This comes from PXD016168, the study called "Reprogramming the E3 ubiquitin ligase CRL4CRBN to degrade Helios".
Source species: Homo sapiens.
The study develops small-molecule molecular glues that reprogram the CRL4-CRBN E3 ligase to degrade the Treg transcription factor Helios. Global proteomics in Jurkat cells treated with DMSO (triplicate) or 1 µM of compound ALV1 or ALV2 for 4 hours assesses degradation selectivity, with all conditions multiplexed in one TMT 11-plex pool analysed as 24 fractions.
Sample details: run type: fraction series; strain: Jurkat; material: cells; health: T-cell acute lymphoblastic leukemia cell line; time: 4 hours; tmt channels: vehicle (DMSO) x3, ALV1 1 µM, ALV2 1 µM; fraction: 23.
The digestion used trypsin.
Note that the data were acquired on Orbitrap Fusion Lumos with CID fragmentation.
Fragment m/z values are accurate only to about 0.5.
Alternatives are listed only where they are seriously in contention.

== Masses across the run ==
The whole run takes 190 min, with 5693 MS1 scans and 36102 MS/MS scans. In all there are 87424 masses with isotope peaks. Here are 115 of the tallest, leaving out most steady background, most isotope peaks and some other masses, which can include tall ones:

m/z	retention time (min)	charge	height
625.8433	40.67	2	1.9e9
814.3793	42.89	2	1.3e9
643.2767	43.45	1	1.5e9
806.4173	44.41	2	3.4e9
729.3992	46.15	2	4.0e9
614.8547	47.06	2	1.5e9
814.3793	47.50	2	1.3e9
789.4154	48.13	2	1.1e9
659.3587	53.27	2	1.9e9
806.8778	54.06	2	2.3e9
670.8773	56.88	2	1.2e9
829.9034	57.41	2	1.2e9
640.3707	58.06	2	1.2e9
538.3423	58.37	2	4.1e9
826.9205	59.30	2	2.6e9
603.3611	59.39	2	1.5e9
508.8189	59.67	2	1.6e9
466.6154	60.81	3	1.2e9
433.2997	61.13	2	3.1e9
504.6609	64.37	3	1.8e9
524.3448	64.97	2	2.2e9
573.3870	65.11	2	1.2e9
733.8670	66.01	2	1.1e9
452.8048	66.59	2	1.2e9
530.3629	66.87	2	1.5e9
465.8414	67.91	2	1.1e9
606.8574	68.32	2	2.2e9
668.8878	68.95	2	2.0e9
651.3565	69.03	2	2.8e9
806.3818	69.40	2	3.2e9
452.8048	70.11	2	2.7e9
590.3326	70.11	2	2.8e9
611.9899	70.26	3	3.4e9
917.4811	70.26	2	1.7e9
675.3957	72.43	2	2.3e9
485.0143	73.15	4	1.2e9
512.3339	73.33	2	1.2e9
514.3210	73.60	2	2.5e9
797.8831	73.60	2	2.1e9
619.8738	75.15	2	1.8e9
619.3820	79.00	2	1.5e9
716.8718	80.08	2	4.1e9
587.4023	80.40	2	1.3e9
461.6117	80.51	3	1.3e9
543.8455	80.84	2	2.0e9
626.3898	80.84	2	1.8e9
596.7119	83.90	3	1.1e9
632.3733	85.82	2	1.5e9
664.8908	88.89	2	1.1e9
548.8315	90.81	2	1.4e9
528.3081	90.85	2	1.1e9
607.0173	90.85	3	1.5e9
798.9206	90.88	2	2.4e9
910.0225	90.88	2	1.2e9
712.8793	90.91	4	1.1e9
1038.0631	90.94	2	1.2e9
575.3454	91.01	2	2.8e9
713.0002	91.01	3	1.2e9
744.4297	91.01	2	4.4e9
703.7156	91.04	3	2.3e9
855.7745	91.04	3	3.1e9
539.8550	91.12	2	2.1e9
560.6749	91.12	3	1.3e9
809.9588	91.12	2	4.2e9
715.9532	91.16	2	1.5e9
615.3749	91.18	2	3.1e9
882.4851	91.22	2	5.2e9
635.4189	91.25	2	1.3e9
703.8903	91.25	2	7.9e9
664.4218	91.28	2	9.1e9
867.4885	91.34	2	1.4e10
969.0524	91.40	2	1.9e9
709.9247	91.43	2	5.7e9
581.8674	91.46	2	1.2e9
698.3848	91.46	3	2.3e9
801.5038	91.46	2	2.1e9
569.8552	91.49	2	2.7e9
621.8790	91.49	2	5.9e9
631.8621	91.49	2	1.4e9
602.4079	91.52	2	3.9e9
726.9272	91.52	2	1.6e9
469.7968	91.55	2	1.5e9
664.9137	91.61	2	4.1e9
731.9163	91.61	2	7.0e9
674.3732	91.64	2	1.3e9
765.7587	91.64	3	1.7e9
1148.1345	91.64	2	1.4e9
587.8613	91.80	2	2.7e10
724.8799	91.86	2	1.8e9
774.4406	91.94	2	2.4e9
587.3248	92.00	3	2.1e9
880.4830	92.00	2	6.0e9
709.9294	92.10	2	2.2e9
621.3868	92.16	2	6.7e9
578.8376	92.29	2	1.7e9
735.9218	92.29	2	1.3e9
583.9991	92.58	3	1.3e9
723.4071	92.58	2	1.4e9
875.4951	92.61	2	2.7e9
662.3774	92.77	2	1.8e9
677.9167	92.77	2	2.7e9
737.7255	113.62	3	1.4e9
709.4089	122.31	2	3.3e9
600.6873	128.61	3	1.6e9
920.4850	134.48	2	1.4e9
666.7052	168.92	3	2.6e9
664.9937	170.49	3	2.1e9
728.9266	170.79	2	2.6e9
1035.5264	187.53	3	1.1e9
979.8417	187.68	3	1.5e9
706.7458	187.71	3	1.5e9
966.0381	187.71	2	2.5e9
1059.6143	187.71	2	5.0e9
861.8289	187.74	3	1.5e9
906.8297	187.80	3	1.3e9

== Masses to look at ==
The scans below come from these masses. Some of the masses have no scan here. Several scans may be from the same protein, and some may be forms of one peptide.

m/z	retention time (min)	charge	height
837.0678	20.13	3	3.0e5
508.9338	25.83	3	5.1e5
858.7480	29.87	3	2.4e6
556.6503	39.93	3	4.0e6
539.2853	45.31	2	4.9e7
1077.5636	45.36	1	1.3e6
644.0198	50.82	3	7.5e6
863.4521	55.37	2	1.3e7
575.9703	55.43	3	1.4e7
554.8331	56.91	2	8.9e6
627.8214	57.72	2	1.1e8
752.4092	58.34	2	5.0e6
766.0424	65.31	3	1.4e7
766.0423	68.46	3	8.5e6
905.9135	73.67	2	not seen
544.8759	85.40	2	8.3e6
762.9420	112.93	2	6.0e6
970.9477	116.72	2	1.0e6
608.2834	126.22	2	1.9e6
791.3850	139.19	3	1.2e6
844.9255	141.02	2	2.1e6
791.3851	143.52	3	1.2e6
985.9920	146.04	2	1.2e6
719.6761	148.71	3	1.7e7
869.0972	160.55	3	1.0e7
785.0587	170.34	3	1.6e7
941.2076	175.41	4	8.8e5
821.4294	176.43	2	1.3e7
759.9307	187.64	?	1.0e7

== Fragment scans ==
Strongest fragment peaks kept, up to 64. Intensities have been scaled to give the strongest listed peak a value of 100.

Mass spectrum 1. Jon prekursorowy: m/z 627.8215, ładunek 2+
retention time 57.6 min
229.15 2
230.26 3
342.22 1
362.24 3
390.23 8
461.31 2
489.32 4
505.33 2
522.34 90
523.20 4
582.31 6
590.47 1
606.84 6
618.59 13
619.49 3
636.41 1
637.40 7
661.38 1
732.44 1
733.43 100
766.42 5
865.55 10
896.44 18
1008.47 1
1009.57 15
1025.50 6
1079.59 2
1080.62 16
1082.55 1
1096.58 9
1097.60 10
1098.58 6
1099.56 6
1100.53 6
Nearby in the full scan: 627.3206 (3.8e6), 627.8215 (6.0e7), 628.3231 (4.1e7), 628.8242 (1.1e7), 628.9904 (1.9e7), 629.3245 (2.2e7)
Fragment annotation: 522.34: y4, 637.40: y5 +D, 766.42: y6 +E, 865.55: y7 +V, 390.23: b1 +(+229.16)-C(+57.02), 489.32: b2 +V, 733.43: b4 +ED, 896.44: b5 +Y, 1009.57: b6 +L, 1080.62: b7 +A, 229.15: y2-NH3, 505.33: y4-NH3, 362.24: a1, 461.31: a2, 590.47: a3, 523.20: y4 iso1
Best candidate: (+229.16)-C(+57.02)VEDYLAR 0.99
Source protein: Transforming acidic coiled-coil-containing protein 3 (TACC3, Q9Y6A5)

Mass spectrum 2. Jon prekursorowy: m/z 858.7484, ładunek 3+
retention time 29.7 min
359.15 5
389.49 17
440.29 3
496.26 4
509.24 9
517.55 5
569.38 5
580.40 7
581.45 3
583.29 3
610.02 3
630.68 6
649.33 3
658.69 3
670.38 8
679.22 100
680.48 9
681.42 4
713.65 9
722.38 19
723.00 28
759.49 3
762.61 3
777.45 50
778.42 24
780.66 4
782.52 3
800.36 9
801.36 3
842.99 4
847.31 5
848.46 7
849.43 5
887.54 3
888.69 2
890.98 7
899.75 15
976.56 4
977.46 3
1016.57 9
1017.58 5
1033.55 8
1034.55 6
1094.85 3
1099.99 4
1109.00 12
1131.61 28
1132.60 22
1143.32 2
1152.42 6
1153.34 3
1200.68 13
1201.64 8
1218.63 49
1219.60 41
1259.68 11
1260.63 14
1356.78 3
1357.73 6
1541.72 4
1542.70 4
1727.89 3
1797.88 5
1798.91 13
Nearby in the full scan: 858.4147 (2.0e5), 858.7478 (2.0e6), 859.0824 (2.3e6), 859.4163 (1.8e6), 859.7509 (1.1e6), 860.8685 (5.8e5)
Fragment annotation: 359.15: y3 +SPR, 496.26: y4 +H, 583.29: y5 +S, 680.48: y6 +P, 777.45: y7 +P, 389.49: y7²⁺, 848.46: y8 +A, 976.56: y9 +Q, 1033.55: y10 +G, 517.55: y10²⁺, 1259.68: y12 +PE, 1356.78: y13 +P, 679.22: y13²⁺, 722.38: y14²⁺ +S, 440.29: b2 +(+229.16)-PL, 569.38: b3 +E, 887.54: b7, 1016.57: b8 +E, 1131.61: b9 +D, 1218.63: b10 +S, 1797.88: b16, 899.75: b16²⁺, 1109.00: b20²⁺, 759.49: y7-H2O, 782.52: b6-H2O, 649.33: b11-H2O²⁺, 762.61: b13-H2O²⁺, 713.65: y14-H2O²⁺ or b5, 800.36: b6 or b14²⁺, 1200.68: b22²⁺ or b10-H2O, 681.42: y6 iso1, 778.42: y7 iso1, 888.69: b7 iso1, 1017.58: b8 iso1, 1034.55: y10 iso1, 1132.60: b9 iso1, 1219.60: b10 iso1
Best candidate: (+229.16)-PLEGSSSEDSPPEGQAPPSHSPR 0.99
Source protein: General transcription factor 3C polypeptide 1 (GTF3C1, Q12789)

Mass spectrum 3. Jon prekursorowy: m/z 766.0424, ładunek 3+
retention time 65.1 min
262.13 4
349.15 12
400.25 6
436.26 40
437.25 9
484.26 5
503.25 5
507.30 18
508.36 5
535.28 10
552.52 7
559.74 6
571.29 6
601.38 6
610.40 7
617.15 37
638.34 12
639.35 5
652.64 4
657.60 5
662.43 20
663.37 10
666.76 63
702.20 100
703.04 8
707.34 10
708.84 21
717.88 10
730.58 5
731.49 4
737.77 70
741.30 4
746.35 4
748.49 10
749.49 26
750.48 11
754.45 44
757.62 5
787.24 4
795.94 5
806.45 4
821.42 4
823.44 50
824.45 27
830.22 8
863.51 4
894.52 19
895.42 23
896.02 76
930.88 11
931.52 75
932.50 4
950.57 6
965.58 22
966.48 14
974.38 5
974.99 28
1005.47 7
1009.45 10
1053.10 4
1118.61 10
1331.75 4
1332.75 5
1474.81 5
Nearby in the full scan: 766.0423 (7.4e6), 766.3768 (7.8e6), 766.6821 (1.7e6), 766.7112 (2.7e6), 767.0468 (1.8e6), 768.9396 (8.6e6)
Fragment annotation: 262.13: y2 +SR, 349.15: y3 +S, 436.26: y4 +S, 507.30: y5 +A, 638.34: y6 +M, 823.44: y8 +GQ, 894.52: y9 +A, 662.43: b4, 749.49: b5 +S, 617.15: b9²⁺, 1331.75: b10 +V, 666.76: b10²⁺, 702.20: b11²⁺ +A, 737.77: b12²⁺ +A, 895.42: b15²⁺ +GQM, 930.88: b16²⁺ +A, 748.49: y7-H2O, 806.45: y8-NH3, 965.58: y10 or b17-H2O²⁺, 437.25: y4 iso1, 508.36: y5 iso1, 639.35: y6 iso1, 663.37: b4 iso1, 750.48: b5 iso1, 824.45: y8 iso1
Best candidate: (+229.16)-AM(+15.99)TLSPQEEVAAGQMASSSR 0.99
Source protein: Transforming acidic coiled-coil-containing protein 3 (TACC3, Q9Y6A5)

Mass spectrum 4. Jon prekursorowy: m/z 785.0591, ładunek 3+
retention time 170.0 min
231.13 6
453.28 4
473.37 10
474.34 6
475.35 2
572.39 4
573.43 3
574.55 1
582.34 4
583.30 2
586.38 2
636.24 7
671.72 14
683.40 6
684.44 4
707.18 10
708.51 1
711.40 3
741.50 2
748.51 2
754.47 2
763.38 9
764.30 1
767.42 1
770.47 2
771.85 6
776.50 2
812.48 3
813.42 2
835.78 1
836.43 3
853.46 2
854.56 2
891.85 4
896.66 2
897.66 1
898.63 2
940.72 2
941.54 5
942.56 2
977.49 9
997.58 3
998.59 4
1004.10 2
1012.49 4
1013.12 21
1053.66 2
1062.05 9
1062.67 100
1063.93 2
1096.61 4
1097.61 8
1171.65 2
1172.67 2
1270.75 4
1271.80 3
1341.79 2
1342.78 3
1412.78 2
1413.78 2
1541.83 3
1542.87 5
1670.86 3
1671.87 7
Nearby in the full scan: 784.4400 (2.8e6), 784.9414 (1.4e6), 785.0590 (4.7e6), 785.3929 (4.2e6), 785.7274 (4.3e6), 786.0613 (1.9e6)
Fragment annotation: 231.13: y2 +PD, 586.38: y6, 812.48: y8 +EP, 1171.65: b9, 1270.75: b10 +V, 1341.79: b11 +A, 671.72: b11²⁺, 1412.78: b12 +A, 707.18: b12²⁺, 1541.83: b13 +E, 1670.86: b14 +E, 1062.05: b19²⁺, 763.38: b13-NH3²⁺, 813.42: y8 iso1, 1172.67: b9 iso1, 1271.80: b10 iso1, 1413.78: b12 iso1
Best candidate: (+229.16)-LGLGIDEDEVAAEEPNAAVPD 0.90
Source protein: Heat shock protein HSP 90-beta (HSP90AB1, P08238)

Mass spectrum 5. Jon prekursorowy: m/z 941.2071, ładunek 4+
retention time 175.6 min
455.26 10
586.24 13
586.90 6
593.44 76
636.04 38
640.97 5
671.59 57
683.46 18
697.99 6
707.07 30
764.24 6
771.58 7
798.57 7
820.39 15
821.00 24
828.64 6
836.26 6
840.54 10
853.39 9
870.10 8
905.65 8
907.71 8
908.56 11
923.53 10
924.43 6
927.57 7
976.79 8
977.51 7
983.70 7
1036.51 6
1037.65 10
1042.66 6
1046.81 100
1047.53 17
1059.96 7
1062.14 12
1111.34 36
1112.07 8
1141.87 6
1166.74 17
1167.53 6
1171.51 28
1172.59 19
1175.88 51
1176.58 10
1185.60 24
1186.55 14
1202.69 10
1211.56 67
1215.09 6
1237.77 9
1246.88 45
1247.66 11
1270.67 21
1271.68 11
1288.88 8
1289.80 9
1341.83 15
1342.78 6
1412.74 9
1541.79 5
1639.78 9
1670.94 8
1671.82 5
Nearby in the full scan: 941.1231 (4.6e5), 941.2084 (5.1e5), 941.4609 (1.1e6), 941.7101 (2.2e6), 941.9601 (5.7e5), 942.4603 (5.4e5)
Compared with scan 4, the neutral mass is about 1408.64 Da heavier. Shared peaks include that scan's b10, b11, b11²⁺, b12, b12²⁺, b13, b14 and b19²⁺. Moved by the same mass: that scan's y2 to 1639.78 (y15 here).
Fragment annotation: 1185.60: y11, 593.44: y11²⁺, 1639.78: y15, 820.39: y15²⁺, 870.10: y16²⁺ +V, 905.65: y17²⁺ +A, 1046.81: y20²⁺ +PNA, 1111.34: y21²⁺ +E, 1175.88: y22²⁺ +E, 1246.88: y24²⁺ +AA, 683.46: b5, 798.57: b6 +D, 927.57: b7 +E, 1042.66: b8 +D, 1171.51: b9 +E, 1270.67: b10 +V, 636.04: b10²⁺, 1341.83: b11 +A, 671.59: b11²⁺, 1412.74: b12 +A, 707.07: b12²⁺, 1541.79: b13 +E, 1670.94: b14 +E, 976.79: b17²⁺ +PNA, 1062.14: b19²⁺ +AV, 1037.65: y20-H2O²⁺, 1166.74: y22-H2O²⁺, 1237.77: y24-H2O²⁺, 1172.59: b9 iso1, 1186.55: y11 iso1, 1271.68: b10 iso1, 1342.78: b11 iso1, 1671.82: b14 iso1
Best candidate: (+229.16)-LGLGIDEDEVAAEEPNAAVPDEIPPLEGDEDASR 0.90
Source protein: Heat shock protein HSP 90-beta (HSP90AB1, P08238)

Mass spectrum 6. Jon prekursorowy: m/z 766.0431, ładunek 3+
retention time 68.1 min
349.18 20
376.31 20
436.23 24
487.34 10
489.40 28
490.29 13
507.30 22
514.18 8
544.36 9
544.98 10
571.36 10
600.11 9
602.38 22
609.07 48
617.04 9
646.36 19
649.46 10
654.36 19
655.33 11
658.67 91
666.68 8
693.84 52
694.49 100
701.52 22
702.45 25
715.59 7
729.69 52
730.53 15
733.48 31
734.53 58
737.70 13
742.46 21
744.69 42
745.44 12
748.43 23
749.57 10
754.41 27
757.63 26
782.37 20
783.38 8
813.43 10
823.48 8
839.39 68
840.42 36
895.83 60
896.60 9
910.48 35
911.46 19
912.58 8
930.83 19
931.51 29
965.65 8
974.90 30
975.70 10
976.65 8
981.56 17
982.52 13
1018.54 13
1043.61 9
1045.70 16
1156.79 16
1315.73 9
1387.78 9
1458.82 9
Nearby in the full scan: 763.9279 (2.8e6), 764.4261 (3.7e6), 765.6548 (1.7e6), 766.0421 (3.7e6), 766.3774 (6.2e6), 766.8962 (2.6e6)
The same precursor as scan 3, but 3 min later. A modification may sit on another residue here, which would move the fragments between the two sites. The peaks in common include that scan's b15²⁺, y3, y4 and y5.
Fragment annotation: 349.18: y3 +SSR, 436.23: y4 +S, 507.30: y5 +A, 654.36: y6 +M(+15.99), 782.37: y7 +Q, 839.39: y8 +G, 910.48: y9 +A, 981.56: y10 +A, 646.36: b4, 733.48: b5 +S, 609.07: b9²⁺, 1315.73: b10 +V, 658.67: b10²⁺, 693.84: b11²⁺ +A, 729.69: b12²⁺ +A, 895.83: b15²⁺ +GQM(+15.99), 974.90: b17²⁺ +AS, 715.59: b5-H2O, 649.46: b10-H2O²⁺, 965.65: b17-H2O²⁺, 783.38: y7 iso1, 840.42: y8 iso1, 911.46: y9 iso1, 982.52: y10 iso1
Best candidate: (+229.16)-AMTLSPQEEVAAGQM(+15.99)ASSSR 0.99
Source protein: Transforming acidic coiled-coil-containing protein 3 (TACC3, Q9Y6A5)

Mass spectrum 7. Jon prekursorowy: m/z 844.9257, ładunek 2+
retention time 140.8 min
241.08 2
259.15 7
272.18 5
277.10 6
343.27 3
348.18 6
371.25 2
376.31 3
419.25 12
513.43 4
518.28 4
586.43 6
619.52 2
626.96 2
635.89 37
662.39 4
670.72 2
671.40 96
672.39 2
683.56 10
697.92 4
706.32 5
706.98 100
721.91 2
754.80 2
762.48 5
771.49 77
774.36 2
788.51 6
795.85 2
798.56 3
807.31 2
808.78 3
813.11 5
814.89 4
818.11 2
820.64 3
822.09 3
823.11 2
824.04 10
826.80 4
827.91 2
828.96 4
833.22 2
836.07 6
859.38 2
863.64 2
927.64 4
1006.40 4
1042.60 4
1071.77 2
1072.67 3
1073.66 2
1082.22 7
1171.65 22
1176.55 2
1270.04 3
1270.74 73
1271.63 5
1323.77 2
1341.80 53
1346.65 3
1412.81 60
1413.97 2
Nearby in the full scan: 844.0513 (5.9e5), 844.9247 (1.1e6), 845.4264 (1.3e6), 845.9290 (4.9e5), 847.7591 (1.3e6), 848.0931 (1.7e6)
Compared with scan 4, this peptide measures about 664.32 Da lighter. Recurring here: scan 4's b9, b10, b11 and b12.
Fragment annotation: 277.10: y2 +EE, 348.18: y3 +A, 419.25: y4 +A, 518.28: y5 +V, 762.48: y7 +DE, 1006.40: y9 +DE, 1176.55: y11 +GI, 1346.65: y13 +GL, 343.27: b1 +(+229.16)-L, 513.43: b3 +GL, 683.56: b5 +GI, 798.56: b6 +D, 927.64: b7 +E, 1042.60: b8 +D, 1171.65: b9 +E, 1270.74: b10 +V, 1341.80: b11 +A, 1412.81: b12 +A, 259.15: y2-H2O, 1323.77: b11-H2O, 836.07: prec-H2O²⁺, 1413.97: b12 iso1
Best candidate: (+229.16)-LGLGIDEDEVAAEE 0.99
Source protein: Heat shock protein HSP 90-beta (HSP90AB1, P08238)

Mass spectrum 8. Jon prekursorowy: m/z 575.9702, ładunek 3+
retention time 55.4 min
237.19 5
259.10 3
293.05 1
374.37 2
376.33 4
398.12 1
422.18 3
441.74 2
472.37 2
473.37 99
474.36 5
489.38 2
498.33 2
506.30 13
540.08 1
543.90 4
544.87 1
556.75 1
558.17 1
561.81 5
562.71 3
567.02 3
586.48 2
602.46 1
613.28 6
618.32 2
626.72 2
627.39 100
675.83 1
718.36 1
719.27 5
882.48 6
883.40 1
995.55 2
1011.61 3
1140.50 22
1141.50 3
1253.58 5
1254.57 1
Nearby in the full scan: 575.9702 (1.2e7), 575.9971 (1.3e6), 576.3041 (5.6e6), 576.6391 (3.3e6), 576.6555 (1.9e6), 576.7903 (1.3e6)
Fragment annotation: 376.33: y1 +K(+229.16), 473.37: y2 +P, 237.19: y2²⁺, 602.46: y3 +E, 618.32: b4, 882.48: b6 +YT, 441.74: b6²⁺, 995.55: b7 +L, 498.33: b7²⁺, 1253.58: b9 +EE, 883.40: b6 iso1, 1254.57: b9 iso1
Best candidate: (+229.16)-DEGSYTLEEPK(+229.16) 0.99
Source protein: Syndecan-3 (SDC3, O75056)

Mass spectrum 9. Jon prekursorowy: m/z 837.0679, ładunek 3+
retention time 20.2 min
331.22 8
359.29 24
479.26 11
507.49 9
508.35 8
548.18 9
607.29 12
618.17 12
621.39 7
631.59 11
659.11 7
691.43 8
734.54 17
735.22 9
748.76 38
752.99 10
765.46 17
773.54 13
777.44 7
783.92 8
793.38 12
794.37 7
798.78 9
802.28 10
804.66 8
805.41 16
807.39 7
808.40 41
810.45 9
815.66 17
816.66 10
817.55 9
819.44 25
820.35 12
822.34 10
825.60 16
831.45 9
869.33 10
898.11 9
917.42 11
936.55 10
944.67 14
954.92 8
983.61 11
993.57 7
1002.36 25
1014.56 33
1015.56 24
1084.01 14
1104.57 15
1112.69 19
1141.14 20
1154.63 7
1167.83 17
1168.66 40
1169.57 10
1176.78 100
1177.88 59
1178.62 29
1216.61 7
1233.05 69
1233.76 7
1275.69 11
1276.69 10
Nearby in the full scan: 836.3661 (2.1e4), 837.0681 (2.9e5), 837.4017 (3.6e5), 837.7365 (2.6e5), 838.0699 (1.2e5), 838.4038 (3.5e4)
Fragment annotation: 659.11: y7, 773.54: y9 +GG, 917.42: y11 +SG, 1014.56: y12 +P, 1275.69: y15 +GGF, 621.39: b5, 735.22: b7 +GG, 822.34: b8 +S, 748.76: b16²⁺, 869.33: b19²⁺ +PSG, 954.92: b22²⁺ +GGG, 1216.61: b13-H2O, 479.26: a3, 1002.36: y25²⁺ or b24-H2O²⁺, 1015.56: y12 iso1, 1276.69: y15 iso1
Best candidate: (+229.16)-GGYGGGGSGGGGR(+28.03)GGFPSGGGGGGGQQR 0.85
Source protein: RNA-binding protein FUS (FUS, P35637)

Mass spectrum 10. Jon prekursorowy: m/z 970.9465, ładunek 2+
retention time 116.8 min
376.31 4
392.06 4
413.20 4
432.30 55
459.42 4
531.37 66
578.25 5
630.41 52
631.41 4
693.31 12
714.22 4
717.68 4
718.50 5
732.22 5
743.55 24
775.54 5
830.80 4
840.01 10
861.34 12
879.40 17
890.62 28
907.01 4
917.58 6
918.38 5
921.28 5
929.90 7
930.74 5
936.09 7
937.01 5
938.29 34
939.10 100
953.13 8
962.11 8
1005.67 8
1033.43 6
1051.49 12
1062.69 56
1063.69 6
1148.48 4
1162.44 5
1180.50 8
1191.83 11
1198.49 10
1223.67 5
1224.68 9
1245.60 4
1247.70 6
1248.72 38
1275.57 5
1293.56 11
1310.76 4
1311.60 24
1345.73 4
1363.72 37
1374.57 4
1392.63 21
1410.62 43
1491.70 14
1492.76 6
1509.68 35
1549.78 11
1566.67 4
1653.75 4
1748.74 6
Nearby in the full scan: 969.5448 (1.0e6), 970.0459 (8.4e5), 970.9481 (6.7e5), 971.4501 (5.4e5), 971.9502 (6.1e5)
Fragment annotation: 432.30: y4, 531.37: y5 +V, 630.41: y6 +V, 743.55: y7 +L, 890.62: y8 +F, 1005.67: y9 +D, 1062.69: y10 +G, 1191.83: y11 +E, 1248.72: y12 +G, 1363.72: y13 +D, 1549.78: y15 +GE, 775.54: y15²⁺, 840.01: y16²⁺ +E, 392.06: b3 +FDE, 578.25: b5 +GE, 693.31: b6 +D, 879.40: b8 +GE, 1051.49: b10 +GD, 1198.49: b11 +F, 1311.60: b12 +L, 1410.62: b13 +V, 1509.68: b14 +V, 1566.67: b15 +G, 1653.75: b16 +S, 1345.73: y13-H2O, 732.22: b7-H2O, 861.34: b8-H2O, 1033.43: b10-H2O, 1180.50: b11-H2O, 1293.56: b12-H2O, 1392.63: b13-H2O, 1491.70: b14-H2O, 1748.74: b17-H2O, 962.11: prec-H2O²⁺, 631.41: y6 iso1, 1063.69: y10 iso1
Best candidate: FDEGEDGEGDFLVVGSIR 0.99
Source protein: Protein AATF (AATF, Q9NY61)

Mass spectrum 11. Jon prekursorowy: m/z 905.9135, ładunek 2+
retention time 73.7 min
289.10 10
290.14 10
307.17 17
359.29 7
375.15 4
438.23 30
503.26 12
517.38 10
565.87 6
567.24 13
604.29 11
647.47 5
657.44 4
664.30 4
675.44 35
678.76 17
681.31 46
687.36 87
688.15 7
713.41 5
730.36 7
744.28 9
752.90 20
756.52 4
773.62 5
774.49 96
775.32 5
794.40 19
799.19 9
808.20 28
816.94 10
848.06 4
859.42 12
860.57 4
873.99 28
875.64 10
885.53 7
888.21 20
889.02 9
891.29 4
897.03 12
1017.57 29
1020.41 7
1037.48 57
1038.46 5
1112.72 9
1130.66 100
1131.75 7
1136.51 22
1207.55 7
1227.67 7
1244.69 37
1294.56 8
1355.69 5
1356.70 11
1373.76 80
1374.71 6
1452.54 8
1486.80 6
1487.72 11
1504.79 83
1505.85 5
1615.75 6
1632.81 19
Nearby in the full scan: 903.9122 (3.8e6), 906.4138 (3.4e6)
Fragment annotation: 307.17: y2 +QC(+57.02), 438.23: y3 +M, 567.24: y4 +E, 681.31: y5 +N, 794.40: y6 +L, 1037.48: y8 +EN, 1136.51: y9 +V, 1207.55: y10 +A, 1294.56: y11 +S, 1452.54: y13 +GT, 359.29: b1 +(+229.16)-E, 517.38: b3 +GT, 604.29: b4 +S, 675.44: b5 +A, 774.49: b6 +V, 1017.57: b8 +EN, 1130.66: b9 +L, 1244.69: b10 +N, 1373.76: b11 +E, 1504.79: b12 +M, 1632.81: b13 +Q, 289.10: y2-H2O, 290.14: y2-NH3, 664.30: y5-NH3, 1020.41: y8-NH3, 657.44: b5-H2O, 756.52: b6-H2O, 885.53: b7-H2O, 1112.72: b9-H2O, 1227.67: b10-NH3, 1355.69: b11-H2O, 1356.70: b11-NH3, 1486.80: b12-H2O, 1487.72: b12-NH3, 1615.75: b13-NH3, 647.47: a5, 897.03: prec-H2O²⁺, 775.32: b6 iso1, 1038.46: y8 iso1, 1131.75: b9 iso1, 1374.71: b11 iso1, 1505.85: b12 iso1
Best candidate: (+229.16)-EGTSAVENLNEMQC(+57.02) 0.99
Source protein: N-alpha-acetyltransferase 15, NatA auxiliary subunit (NAA15, Q9BXJ9)

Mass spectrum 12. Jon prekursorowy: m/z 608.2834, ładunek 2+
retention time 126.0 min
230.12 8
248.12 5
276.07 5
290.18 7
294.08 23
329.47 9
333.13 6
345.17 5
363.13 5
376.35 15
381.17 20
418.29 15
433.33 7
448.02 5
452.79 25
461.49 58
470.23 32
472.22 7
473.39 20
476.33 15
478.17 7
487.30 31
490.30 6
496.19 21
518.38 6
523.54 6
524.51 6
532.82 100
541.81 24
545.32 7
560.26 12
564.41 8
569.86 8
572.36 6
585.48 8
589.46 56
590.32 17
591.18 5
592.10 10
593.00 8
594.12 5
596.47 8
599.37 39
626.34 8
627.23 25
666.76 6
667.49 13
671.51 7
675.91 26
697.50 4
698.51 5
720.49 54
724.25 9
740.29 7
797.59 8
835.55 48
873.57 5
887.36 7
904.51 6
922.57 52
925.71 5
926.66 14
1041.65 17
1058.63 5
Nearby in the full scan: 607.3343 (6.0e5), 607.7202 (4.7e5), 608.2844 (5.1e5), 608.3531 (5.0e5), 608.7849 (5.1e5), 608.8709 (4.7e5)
Fragment annotation: 294.08: y2 +C(+57.02)D, 381.17: y3 +S, 496.19: y4 +D, 627.23: y5 +M, 740.29: y6 +I, 887.36: y7 +F, 329.47: b1 +(+229.16)-V, 476.33: b2 +F, 589.46: b3 +I, 720.49: b4 +M, 835.55: b5 +D, 922.57: b6 +S, 276.07: y2-H2O, 363.13: y3-H2O, 478.17: y4-H2O, 904.51: b6-H2O, 599.37: prec-H2O²⁺, 590.32: b3 iso1
Best candidate: (+229.16)-VFIMDSC(+57.02)D 0.99
Source protein: Heat shock protein HSP 90-beta (HSP90AB1, P08238) (or a close relative)

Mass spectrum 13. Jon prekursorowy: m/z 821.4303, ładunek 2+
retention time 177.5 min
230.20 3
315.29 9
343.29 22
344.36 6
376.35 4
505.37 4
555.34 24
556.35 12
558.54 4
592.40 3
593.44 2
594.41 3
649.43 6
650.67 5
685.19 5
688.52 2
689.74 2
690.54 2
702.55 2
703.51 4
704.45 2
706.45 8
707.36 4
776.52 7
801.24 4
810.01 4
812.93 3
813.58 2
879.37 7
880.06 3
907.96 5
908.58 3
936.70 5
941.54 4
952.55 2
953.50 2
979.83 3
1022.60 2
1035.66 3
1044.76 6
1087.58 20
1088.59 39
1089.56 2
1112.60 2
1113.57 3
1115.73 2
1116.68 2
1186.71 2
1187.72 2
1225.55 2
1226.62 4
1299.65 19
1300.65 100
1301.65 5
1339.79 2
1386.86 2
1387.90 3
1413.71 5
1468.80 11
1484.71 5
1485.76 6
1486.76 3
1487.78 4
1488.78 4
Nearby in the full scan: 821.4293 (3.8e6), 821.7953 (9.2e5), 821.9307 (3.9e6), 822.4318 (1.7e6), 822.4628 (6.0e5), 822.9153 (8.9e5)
Fragment annotation: 690.54: y5, 1087.58: y8 +FSY, 1299.65: y10 +PD, 343.29: b1 +(+229.16)-L, 555.34: b3 +PD, 702.55: b4 +F, 952.55: b6 +SY, 1112.60: b7 +C(+57.02), 1225.55: b8 +I, 315.29: a1, 556.35: b3 iso1
Best candidate: (+229.16)-LPDFSYC(+57.02)ILER 0.99
Source protein: General transcription factor 3C polypeptide 1 (GTF3C1, Q12789)

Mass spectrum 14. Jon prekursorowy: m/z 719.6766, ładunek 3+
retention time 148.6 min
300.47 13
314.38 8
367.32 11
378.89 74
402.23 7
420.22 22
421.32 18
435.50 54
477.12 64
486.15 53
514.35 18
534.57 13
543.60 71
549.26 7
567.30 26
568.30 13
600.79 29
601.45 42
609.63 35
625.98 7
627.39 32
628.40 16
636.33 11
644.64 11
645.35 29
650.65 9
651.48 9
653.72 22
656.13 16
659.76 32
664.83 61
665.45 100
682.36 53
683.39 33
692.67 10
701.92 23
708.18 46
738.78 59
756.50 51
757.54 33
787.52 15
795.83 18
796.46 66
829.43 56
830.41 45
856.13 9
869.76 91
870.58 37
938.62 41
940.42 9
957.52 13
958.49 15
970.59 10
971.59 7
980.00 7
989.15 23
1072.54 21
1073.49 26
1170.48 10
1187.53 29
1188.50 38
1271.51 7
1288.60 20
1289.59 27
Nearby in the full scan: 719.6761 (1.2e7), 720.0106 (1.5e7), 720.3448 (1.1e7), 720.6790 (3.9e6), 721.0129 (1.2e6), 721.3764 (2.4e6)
Fragment annotation: 420.22: y3 +HTY, 567.30: y4 +F, 682.36: y5 +D, 829.43: y6 +F, 957.52: y7 +Q, 1072.54: y8 +D, 1187.53: y9 +D, 1288.60: y10 +T, 644.64: y10²⁺, 367.32: b1 +(+229.16)-H, 514.35: b2 +F, 627.39: b3 +I, 314.38: b3²⁺, 756.50: b4 +E, 378.89: b4²⁺, 435.50: b5²⁺ +I, 970.59: b6 +T, 486.15: b6²⁺, 543.60: b7²⁺ +D, 600.79: b8²⁺ +D, 664.83: b9²⁺ +Q, 738.78: b10²⁺ +F, 795.83: b11²⁺ +D, 869.76: b12²⁺ +F, 625.98: b13³⁺ +H, 659.76: b14³⁺ +T, 402.23: y3-H2O, 549.26: y4-H2O, 940.42: y7-NH3, 1170.48: y9-NH3, 1271.51: y10-NH3, 534.57: b7-H2O²⁺, 656.13: b9-H2O²⁺, 568.30: y4 iso1, 628.40: b3 iso1, 971.59: b6 iso1
Best candidate: (+229.16)-HFIEITDDQFDFHTY 0.99
Source protein: N-alpha-acetyltransferase 15, NatA auxiliary subunit (NAA15, Q9BXJ9)

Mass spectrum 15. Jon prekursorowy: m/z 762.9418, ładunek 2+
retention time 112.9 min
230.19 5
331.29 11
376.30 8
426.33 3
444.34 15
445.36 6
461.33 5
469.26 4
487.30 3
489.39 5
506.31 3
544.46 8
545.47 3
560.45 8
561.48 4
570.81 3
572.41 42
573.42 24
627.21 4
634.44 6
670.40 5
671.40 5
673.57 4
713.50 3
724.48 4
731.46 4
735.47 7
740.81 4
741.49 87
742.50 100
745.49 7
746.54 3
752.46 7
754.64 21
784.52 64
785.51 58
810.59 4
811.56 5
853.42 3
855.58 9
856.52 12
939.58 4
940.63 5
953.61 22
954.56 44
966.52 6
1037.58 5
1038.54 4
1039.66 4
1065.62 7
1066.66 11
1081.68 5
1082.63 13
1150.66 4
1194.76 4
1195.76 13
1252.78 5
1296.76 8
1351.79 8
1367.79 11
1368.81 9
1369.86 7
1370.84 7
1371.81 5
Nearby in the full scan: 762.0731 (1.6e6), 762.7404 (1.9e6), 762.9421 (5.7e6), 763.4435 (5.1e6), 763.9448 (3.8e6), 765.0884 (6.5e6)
Fragment annotation: 573.42: y4, 670.40: y5 +P, 741.49: y6 +A, 856.52: y7 +D, 953.61: y8 +P, 1081.68: y9 +Q, 1194.76: y10 +L, 331.29: b1 +(+229.16)-T, 444.34: b2 +L, 572.41: b3 +Q, 784.52: b5 +PD, 855.58: b6 +A, 1065.62: b8 +PL, 724.48: y6-NH3, 426.33: b2-H2O, 544.46: a3, 445.36: b2 iso1
Best candidate: (+229.16)-TLQPDAPLWVR 0.99
Source protein: WD repeat-containing protein 81 (WDR81, Q562E7)

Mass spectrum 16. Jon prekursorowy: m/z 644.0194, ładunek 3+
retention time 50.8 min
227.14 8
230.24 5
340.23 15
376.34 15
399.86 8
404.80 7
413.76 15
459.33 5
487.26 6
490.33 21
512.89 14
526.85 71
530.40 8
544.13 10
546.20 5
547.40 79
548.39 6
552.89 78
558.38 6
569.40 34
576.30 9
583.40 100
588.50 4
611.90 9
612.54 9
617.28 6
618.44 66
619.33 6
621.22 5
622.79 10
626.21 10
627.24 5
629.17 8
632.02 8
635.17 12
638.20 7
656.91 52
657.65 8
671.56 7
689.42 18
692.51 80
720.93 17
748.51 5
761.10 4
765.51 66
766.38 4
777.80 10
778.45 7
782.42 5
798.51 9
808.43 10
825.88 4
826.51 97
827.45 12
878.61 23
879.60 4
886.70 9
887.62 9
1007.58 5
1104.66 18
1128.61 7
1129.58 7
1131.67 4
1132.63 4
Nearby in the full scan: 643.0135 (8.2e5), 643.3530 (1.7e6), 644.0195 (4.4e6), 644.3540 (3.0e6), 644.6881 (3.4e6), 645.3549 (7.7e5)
Fragment annotation: 376.34: y1 +K(+229.16), 490.33: y2 +N, 547.40: y3 +G, 618.44: y4 +A, 765.51: y5 +F, 878.61: y6 +L, 1007.58: y7 +E, 1104.66: y8 +P, 552.89: y8²⁺, 487.26: b2 +(+229.16)-EQ, 588.50: b3 +T, 689.42: b4 +T, 826.51: b5 +H, 413.76: b5²⁺, 526.85: b7²⁺ +PE, 583.40: b8²⁺ +L, 656.91: b9²⁺ +F, 692.51: b10²⁺ +A, 720.93: b11²⁺ +G, 530.40: y3-NH3, 748.51: y5-NH3, 612.54: y9-H2O²⁺, 808.43: b5-H2O, 459.33: a2, 798.51: a5, 777.80: b12²⁺ or y12-H2O²⁺, 548.39: y3 iso1, 619.33: y4 iso1, 766.38: y5 iso1, 827.45: b5 iso1, 879.60: y6 iso1
Best candidate: (+229.16)-EQTTHPELFAGNK(+229.16) 0.99
Source protein: Methylcytosine dioxygenase TET2 (TET2, Q6N021)

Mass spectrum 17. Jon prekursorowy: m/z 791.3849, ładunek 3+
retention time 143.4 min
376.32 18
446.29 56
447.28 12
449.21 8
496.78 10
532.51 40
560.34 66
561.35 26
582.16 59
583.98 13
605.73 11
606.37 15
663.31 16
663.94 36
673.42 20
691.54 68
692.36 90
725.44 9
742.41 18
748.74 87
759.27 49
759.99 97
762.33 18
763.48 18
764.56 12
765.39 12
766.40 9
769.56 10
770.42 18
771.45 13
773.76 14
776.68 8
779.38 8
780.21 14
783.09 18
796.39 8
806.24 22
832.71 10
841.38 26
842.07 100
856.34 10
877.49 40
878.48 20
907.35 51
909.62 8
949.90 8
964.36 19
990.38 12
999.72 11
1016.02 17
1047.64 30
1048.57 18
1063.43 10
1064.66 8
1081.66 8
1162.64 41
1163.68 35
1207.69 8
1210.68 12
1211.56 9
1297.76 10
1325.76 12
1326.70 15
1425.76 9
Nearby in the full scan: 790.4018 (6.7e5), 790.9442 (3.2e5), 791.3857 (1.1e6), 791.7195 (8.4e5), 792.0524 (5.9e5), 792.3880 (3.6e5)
Fragment annotation: 446.29: y4, 560.34: y5 +N, 762.33: y7 +AM, 877.49: y8 +D, 990.38: y9 +I, 1047.64: y10 +G, 1210.68: y11 +Y, 605.73: y11²⁺, 763.48: b5, 1063.43: b8 +N(+0.98)NA, 532.51: b8²⁺, 1162.64: b9 +V, 1325.76: b10 +Y, 663.31: b10²⁺, 748.74: b12²⁺ +GI, 806.24: b13²⁺ +D, 841.38: b14²⁺ +A, 907.35: b15²⁺ +M, 964.36: b16²⁺ +N, 832.71: b14-H2O²⁺, 447.28: y4 iso1, 561.35: y5 iso1, 1048.57: y10 iso1, 1163.68: b9 iso1, 1211.56: y11 iso1
Best candidate: (+229.16)-ETFGVN(+0.98)NAVYGIDAMNPSSR 0.90; alternatively (+229.16)-ETFGVNN(+0.98)AVYGIDAMNPSSR 0.05
Same sequence; the site is what is uncertain.
Source protein: Eukaryotic translation initiation factor 3 subunit J (EIF3J, O75822)

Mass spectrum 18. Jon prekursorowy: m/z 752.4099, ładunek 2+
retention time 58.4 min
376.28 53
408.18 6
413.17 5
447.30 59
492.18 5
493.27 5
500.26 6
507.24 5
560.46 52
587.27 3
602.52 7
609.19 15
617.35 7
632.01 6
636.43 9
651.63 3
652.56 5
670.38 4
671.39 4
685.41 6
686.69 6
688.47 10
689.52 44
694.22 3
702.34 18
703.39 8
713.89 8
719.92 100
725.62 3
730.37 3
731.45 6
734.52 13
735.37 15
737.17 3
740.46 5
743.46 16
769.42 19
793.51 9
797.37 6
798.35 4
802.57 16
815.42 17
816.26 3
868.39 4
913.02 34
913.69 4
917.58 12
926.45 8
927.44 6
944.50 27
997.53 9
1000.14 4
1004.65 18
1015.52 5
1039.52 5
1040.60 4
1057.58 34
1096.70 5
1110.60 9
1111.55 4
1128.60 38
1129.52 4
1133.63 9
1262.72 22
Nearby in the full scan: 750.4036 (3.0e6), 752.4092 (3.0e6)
Fragment annotation: 376.28: y1 +K(+229.16), 447.30: y2 +A, 560.46: y3 +L, 689.52: y4 +E, 802.57: y5 +L, 917.58: y6 +D, 1004.65: y7 +S, 1133.63: y8 +E, 1262.72: y9 +E, 632.01: y9²⁺, 500.26: b4, 587.27: b5 +S, 702.34: b6 +D, 815.42: b7 +L, 944.50: b8 +E, 1057.58: b9 +L, 1128.60: b10 +A, 685.41: b6-NH3, 797.37: b7-H2O, 926.45: b8-H2O, 1039.52: b9-H2O, 1110.60: b10-H2O, 743.46: prec-H2O²⁺, 703.39: b6 iso1, 816.26: b7 iso1, 1129.52: b10 iso1
Best candidate: LQEESDLELAK(+229.16) 0.99
Source protein: Eukaryotic translation initiation factor 3 subunit J (EIF3J, O75822)

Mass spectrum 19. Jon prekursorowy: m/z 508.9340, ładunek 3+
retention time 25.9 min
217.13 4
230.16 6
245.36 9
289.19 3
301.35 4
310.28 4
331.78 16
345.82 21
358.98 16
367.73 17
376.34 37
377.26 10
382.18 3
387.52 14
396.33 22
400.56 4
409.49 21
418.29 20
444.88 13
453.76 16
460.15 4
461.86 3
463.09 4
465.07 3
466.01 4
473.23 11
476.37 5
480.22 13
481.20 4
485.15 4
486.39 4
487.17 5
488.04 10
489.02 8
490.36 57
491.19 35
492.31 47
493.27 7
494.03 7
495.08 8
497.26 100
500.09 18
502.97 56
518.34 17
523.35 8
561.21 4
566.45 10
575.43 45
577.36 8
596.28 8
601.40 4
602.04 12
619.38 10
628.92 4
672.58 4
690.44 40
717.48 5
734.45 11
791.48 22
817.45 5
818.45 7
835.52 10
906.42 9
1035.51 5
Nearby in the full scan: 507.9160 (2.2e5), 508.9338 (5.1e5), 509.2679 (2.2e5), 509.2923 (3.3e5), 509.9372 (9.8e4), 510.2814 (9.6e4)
Fragment annotation: 376.34: y1 +K(+229.16), 490.36: y2 +N, 619.38: y3 +E, 310.28: y3²⁺, 734.45: y4 +D, 367.73: y4²⁺, 835.52: y5 +T, 418.29: y5²⁺, 523.35: y7²⁺ +PL, 480.22: b4, 577.36: b5 +P, 289.19: b5²⁺, 690.44: b6 +L, 345.82: b6²⁺, 791.48: b7 +T, 396.33: b7²⁺, 906.42: b8 +D, 453.76: b8²⁺, 1035.51: b9 +E, 518.34: b9²⁺, 575.43: b10²⁺ +N, 601.40: y3-H2O, 717.48: y4-NH3, 817.45: y5-H2O, 818.45: y5-NH3, 409.49: y5-H2O²⁺, 628.92: y9-H2O²⁺, 444.88: b8-H2O²⁺, 566.45: b10-H2O²⁺, 502.97: prec-H2O³⁺, 377.26: y1 iso1, 481.20: b4 iso1
Best candidate: LHDNPLTDENK(+229.16) 0.99
Source protein: N-alpha-acetyltransferase 15, NatA auxiliary subunit (NAA15, Q9BXJ9)

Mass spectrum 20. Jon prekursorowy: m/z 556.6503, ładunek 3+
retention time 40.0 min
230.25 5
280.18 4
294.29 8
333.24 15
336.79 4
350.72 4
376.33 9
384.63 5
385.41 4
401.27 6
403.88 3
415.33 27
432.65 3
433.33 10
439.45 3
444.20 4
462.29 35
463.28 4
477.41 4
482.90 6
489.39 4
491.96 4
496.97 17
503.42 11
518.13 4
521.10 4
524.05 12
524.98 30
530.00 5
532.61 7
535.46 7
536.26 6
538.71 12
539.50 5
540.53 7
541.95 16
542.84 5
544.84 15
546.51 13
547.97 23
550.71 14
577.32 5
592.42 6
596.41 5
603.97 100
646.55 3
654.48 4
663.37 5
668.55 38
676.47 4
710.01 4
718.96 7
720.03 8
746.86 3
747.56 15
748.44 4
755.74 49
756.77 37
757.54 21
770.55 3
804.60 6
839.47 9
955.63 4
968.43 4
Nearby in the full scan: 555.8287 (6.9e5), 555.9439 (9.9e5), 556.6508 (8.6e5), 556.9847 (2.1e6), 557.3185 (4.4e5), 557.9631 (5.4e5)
Fragment annotation: 333.24: y3 +TGR, 462.29: y4 +E, 577.32: y5 +D, 676.47: y6 +V, 839.47: y7 +Y, 968.43: y8 +E, 294.29: b1²⁺ +(+229.16)-K(+229.16), 415.33: b3²⁺ +IE, 496.97: b4²⁺ +Y, 546.51: b5²⁺ +V, 603.97: b6²⁺ +D, 668.55: b7²⁺ +E, 718.96: b8²⁺ +T, 747.56: b9²⁺ +G, 550.71: prec-H2O³⁺, 463.28: y4 iso1
Best candidate: (+229.16)-K(+229.16)IEYVDETGR 0.99
Source protein: U4/U6.U5 tri-snRNP-associated protein 1 (SART1, O43290)

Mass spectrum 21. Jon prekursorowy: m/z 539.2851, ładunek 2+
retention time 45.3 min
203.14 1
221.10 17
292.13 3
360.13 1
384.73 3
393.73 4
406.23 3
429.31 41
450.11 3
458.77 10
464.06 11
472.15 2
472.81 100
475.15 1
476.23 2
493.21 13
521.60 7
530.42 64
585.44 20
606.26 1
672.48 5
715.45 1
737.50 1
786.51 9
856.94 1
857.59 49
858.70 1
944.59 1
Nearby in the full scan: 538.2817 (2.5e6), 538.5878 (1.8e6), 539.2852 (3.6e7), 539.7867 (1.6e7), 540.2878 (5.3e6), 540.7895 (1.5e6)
Fragment annotation: 221.10: y2 +SD, 292.13: y3 +A, 406.23: y4 +N, 493.21: y5 +S, 585.44: b3 +(+229.16)-ELI, 672.48: b4 +S, 786.51: b5 +N, 857.59: b6 +A, 944.59: b7 +S, 530.42: prec-H2O²⁺, 858.70: b6 iso1
Best candidate: (+229.16)-ELISNASD 0.99
Source protein: Heat shock protein HSP 90-beta (HSP90AB1, P08238) (or a close relative)

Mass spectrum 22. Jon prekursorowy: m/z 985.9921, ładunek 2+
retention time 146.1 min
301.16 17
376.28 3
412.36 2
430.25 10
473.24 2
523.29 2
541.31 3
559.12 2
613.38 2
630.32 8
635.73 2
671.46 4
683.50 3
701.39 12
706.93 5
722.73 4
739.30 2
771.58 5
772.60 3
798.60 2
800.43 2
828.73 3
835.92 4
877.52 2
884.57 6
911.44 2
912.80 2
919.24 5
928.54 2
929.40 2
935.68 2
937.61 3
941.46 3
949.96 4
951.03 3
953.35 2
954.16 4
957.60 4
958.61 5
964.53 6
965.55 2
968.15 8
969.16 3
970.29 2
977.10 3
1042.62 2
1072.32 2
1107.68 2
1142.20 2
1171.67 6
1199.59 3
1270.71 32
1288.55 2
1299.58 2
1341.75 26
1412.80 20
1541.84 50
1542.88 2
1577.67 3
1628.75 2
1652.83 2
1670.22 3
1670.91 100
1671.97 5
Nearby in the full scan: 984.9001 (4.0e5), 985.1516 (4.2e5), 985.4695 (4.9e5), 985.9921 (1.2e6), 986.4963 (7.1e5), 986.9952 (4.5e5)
Compared with scan 7, this peptide measures about 282.13 Da heavier. Recurring here: scan 7's b5, b6, b8, b9, b10, b11 and b12. Shifted by that mass: scan 7's y3 to 630.32 (y6 here), y4 to 701.39 (y7 here), y5 to 800.43 (y8 here), y9 to 1288.55 (y12 here).
Fragment annotation: 301.16: y3 +PNA, 430.25: y4 +E, 630.32: y6 +AE, 701.39: y7 +A, 800.43: y8 +V, 1288.55: y12, 683.50: b5, 798.60: b6 +D, 1042.62: b8 +ED, 1171.67: b9 +E, 1270.71: b10 +V, 1341.75: b11 +A, 1412.80: b12 +A, 1541.84: b13 +E, 1670.91: b14 +E, 541.31: y5-H2O, 911.44: y9-H2O, 1652.83: b14-H2O, 977.10: prec-H2O²⁺, 1542.88: b13 iso1, 1671.97: b14 iso1
Best candidate: (+229.16)-LGLGIDEDEVAAEEPNA 0.99
Source protein: Heat shock protein HSP 90-beta (HSP90AB1, P08238)

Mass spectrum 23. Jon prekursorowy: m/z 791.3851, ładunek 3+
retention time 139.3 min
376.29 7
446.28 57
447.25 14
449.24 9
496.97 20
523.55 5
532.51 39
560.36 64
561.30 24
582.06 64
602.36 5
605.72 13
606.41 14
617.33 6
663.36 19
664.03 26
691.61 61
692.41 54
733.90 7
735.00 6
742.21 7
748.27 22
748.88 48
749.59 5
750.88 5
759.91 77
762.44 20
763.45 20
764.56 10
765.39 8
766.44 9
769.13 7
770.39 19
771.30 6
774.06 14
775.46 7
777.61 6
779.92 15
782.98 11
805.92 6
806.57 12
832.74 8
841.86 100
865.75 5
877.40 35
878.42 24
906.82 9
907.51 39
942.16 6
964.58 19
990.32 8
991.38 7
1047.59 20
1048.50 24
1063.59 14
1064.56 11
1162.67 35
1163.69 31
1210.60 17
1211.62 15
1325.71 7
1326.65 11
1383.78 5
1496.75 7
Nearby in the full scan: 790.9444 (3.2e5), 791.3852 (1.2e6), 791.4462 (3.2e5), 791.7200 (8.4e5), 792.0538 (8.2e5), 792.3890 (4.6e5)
Same precursor as scan 17, but 4 min earlier. Shared peaks include scan 17's b14²⁺, y4, y5, y7, y8, y10, y11 and y11²⁺.
Fragment annotation: 446.28: y4, 560.36: y5 +N, 762.44: y7 +AM, 877.40: y8 +D, 1047.59: y10 +GI, 1210.60: y11 +Y, 605.72: y11²⁺, 496.97: b7²⁺, 1063.59: b8 +A, 532.51: b8²⁺, 1162.67: b9 +V, 582.06: b9²⁺, 1325.71: b10 +Y, 663.36: b10²⁺, 748.88: b12²⁺ +GI, 841.86: b14²⁺ +DA, 906.82: b15²⁺ +M, 447.25: y4 iso1, 561.30: y5 iso1, 1064.56: b8 iso1, 1163.69: b9 iso1, 1211.62: y11 iso1
Best candidate: (+229.16)-ETFGVN(+0.98)NAVYGIDAMNPSSR 0.85; alternatively (+229.16)-ETFGVNN(+0.98)AVYGIDAMNPSSR 0.15
Same sequence; the site is what is uncertain.
Source protein: Eukaryotic translation initiation factor 3 subunit J (EIF3J, O75822)

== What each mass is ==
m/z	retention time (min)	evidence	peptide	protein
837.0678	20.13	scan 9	(+229.16)-GGYGGGGSGGGGR(+28.03)GGFPSGGGGGGGQQR	FUS
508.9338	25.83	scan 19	LHDNPLTDENK(+229.16)	NAA15
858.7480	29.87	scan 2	(+229.16)-PLEGSSSEDSPPEGQAPPSHSPR	GTF3C1
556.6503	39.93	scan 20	(+229.16)-K(+229.16)IEYVDETGR	SART1
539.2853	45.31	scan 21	(+229.16)-ELISNASD	HSP90AB1 (or a close relative)
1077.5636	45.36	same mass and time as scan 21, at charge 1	(+229.16)-ELISNASD	HSP90AB1 (or a close relative)
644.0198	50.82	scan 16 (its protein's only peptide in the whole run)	(+229.16)-EQTTHPELFAGNK(+229.16)	TET2 (rests on one peptide)
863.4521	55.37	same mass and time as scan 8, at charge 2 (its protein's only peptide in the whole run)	(+229.16)-DEGSYTLEEPK(+229.16)	SDC3 (rests on one peptide)
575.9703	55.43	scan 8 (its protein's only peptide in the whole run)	(+229.16)-DEGSYTLEEPK(+229.16)	SDC3 (rests on one peptide)
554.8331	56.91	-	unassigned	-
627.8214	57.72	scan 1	(+229.16)-C(+57.02)VEDYLAR	TACC3
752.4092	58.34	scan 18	LQEESDLELAK(+229.16)	EIF3J
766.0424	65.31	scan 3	(+229.16)-AM(+15.99)TLSPQEEVAAGQMASSSR	TACC3
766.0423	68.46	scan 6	(+229.16)-AMTLSPQEEVAAGQM(+15.99)ASSSR	TACC3
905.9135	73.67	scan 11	(+229.16)-EGTSAVENLNEMQC(+57.02)	NAA15
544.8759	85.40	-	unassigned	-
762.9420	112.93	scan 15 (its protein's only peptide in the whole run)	(+229.16)-TLQPDAPLWVR	WDR81 (rests on one peptide)
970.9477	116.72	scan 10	FDEGEDGEGDFLVVGSIR	AATF
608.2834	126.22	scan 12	(+229.16)-VFIMDSC(+57.02)D	HSP90AB1 (or a close relative)
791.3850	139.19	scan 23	(+229.16)-ETFGVN(+0.98)NAVYGIDAMNPSSR (site uncertain)	EIF3J
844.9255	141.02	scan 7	(+229.16)-LGLGIDEDEVAAEE	HSP90AB1
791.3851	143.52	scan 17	(+229.16)-ETFGVN(+0.98)NAVYGIDAMNPSSR (site uncertain)	EIF3J
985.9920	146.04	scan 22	(+229.16)-LGLGIDEDEVAAEEPNA	HSP90AB1
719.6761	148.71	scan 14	(+229.16)-HFIEITDDQFDFHTY	NAA15
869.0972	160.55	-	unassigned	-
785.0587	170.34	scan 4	(+229.16)-LGLGIDEDEVAAEEPNAAVPD	HSP90AB1
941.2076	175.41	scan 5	(+229.16)-LGLGIDEDEVAAEEPNAAVPDEIPPLEGDEDASR	HSP90AB1
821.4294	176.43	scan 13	(+229.16)-LPDFSYC(+57.02)ILER	GTF3C1
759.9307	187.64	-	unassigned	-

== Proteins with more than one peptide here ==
- Scans 1, 3 and 6: 2 peptides of Transforming acidic coiled-coil-containing protein 3 (TACC3, Q9Y6A5). These scans cover residues 313-332 and 749-756 of its 838 residues.
- Scans 2 and 13: 2 peptides of General transcription factor 3C polypeptide 1 (GTF3C1, Q12789). These scans cover residues 173-183 and 1836-1858 of its 2109 residues.
- Scans 4, 5, 7, 12, 21 and 22: 6 peptides of Heat shock protein HSP 90-beta (HSP90AB1, P08238). These scans cover residues 42-49, 360-367 and 686-719 of its 724 residues. 2 of the peptides could also come from a close relative.
- Scans 11, 14 and 19: 3 peptides of N-alpha-acetyltransferase 15, NatA auxiliary subunit (NAA15, Q9BXJ9). These scans cover residues 471-484, 514-528 and 568-578 of its 866 residues.
- Scans 17, 18 and 23: 2 peptides of Eukaryotic translation initiation factor 3 subunit J (EIF3J, O75822). These scans cover residues 123-153 of its 258 residues.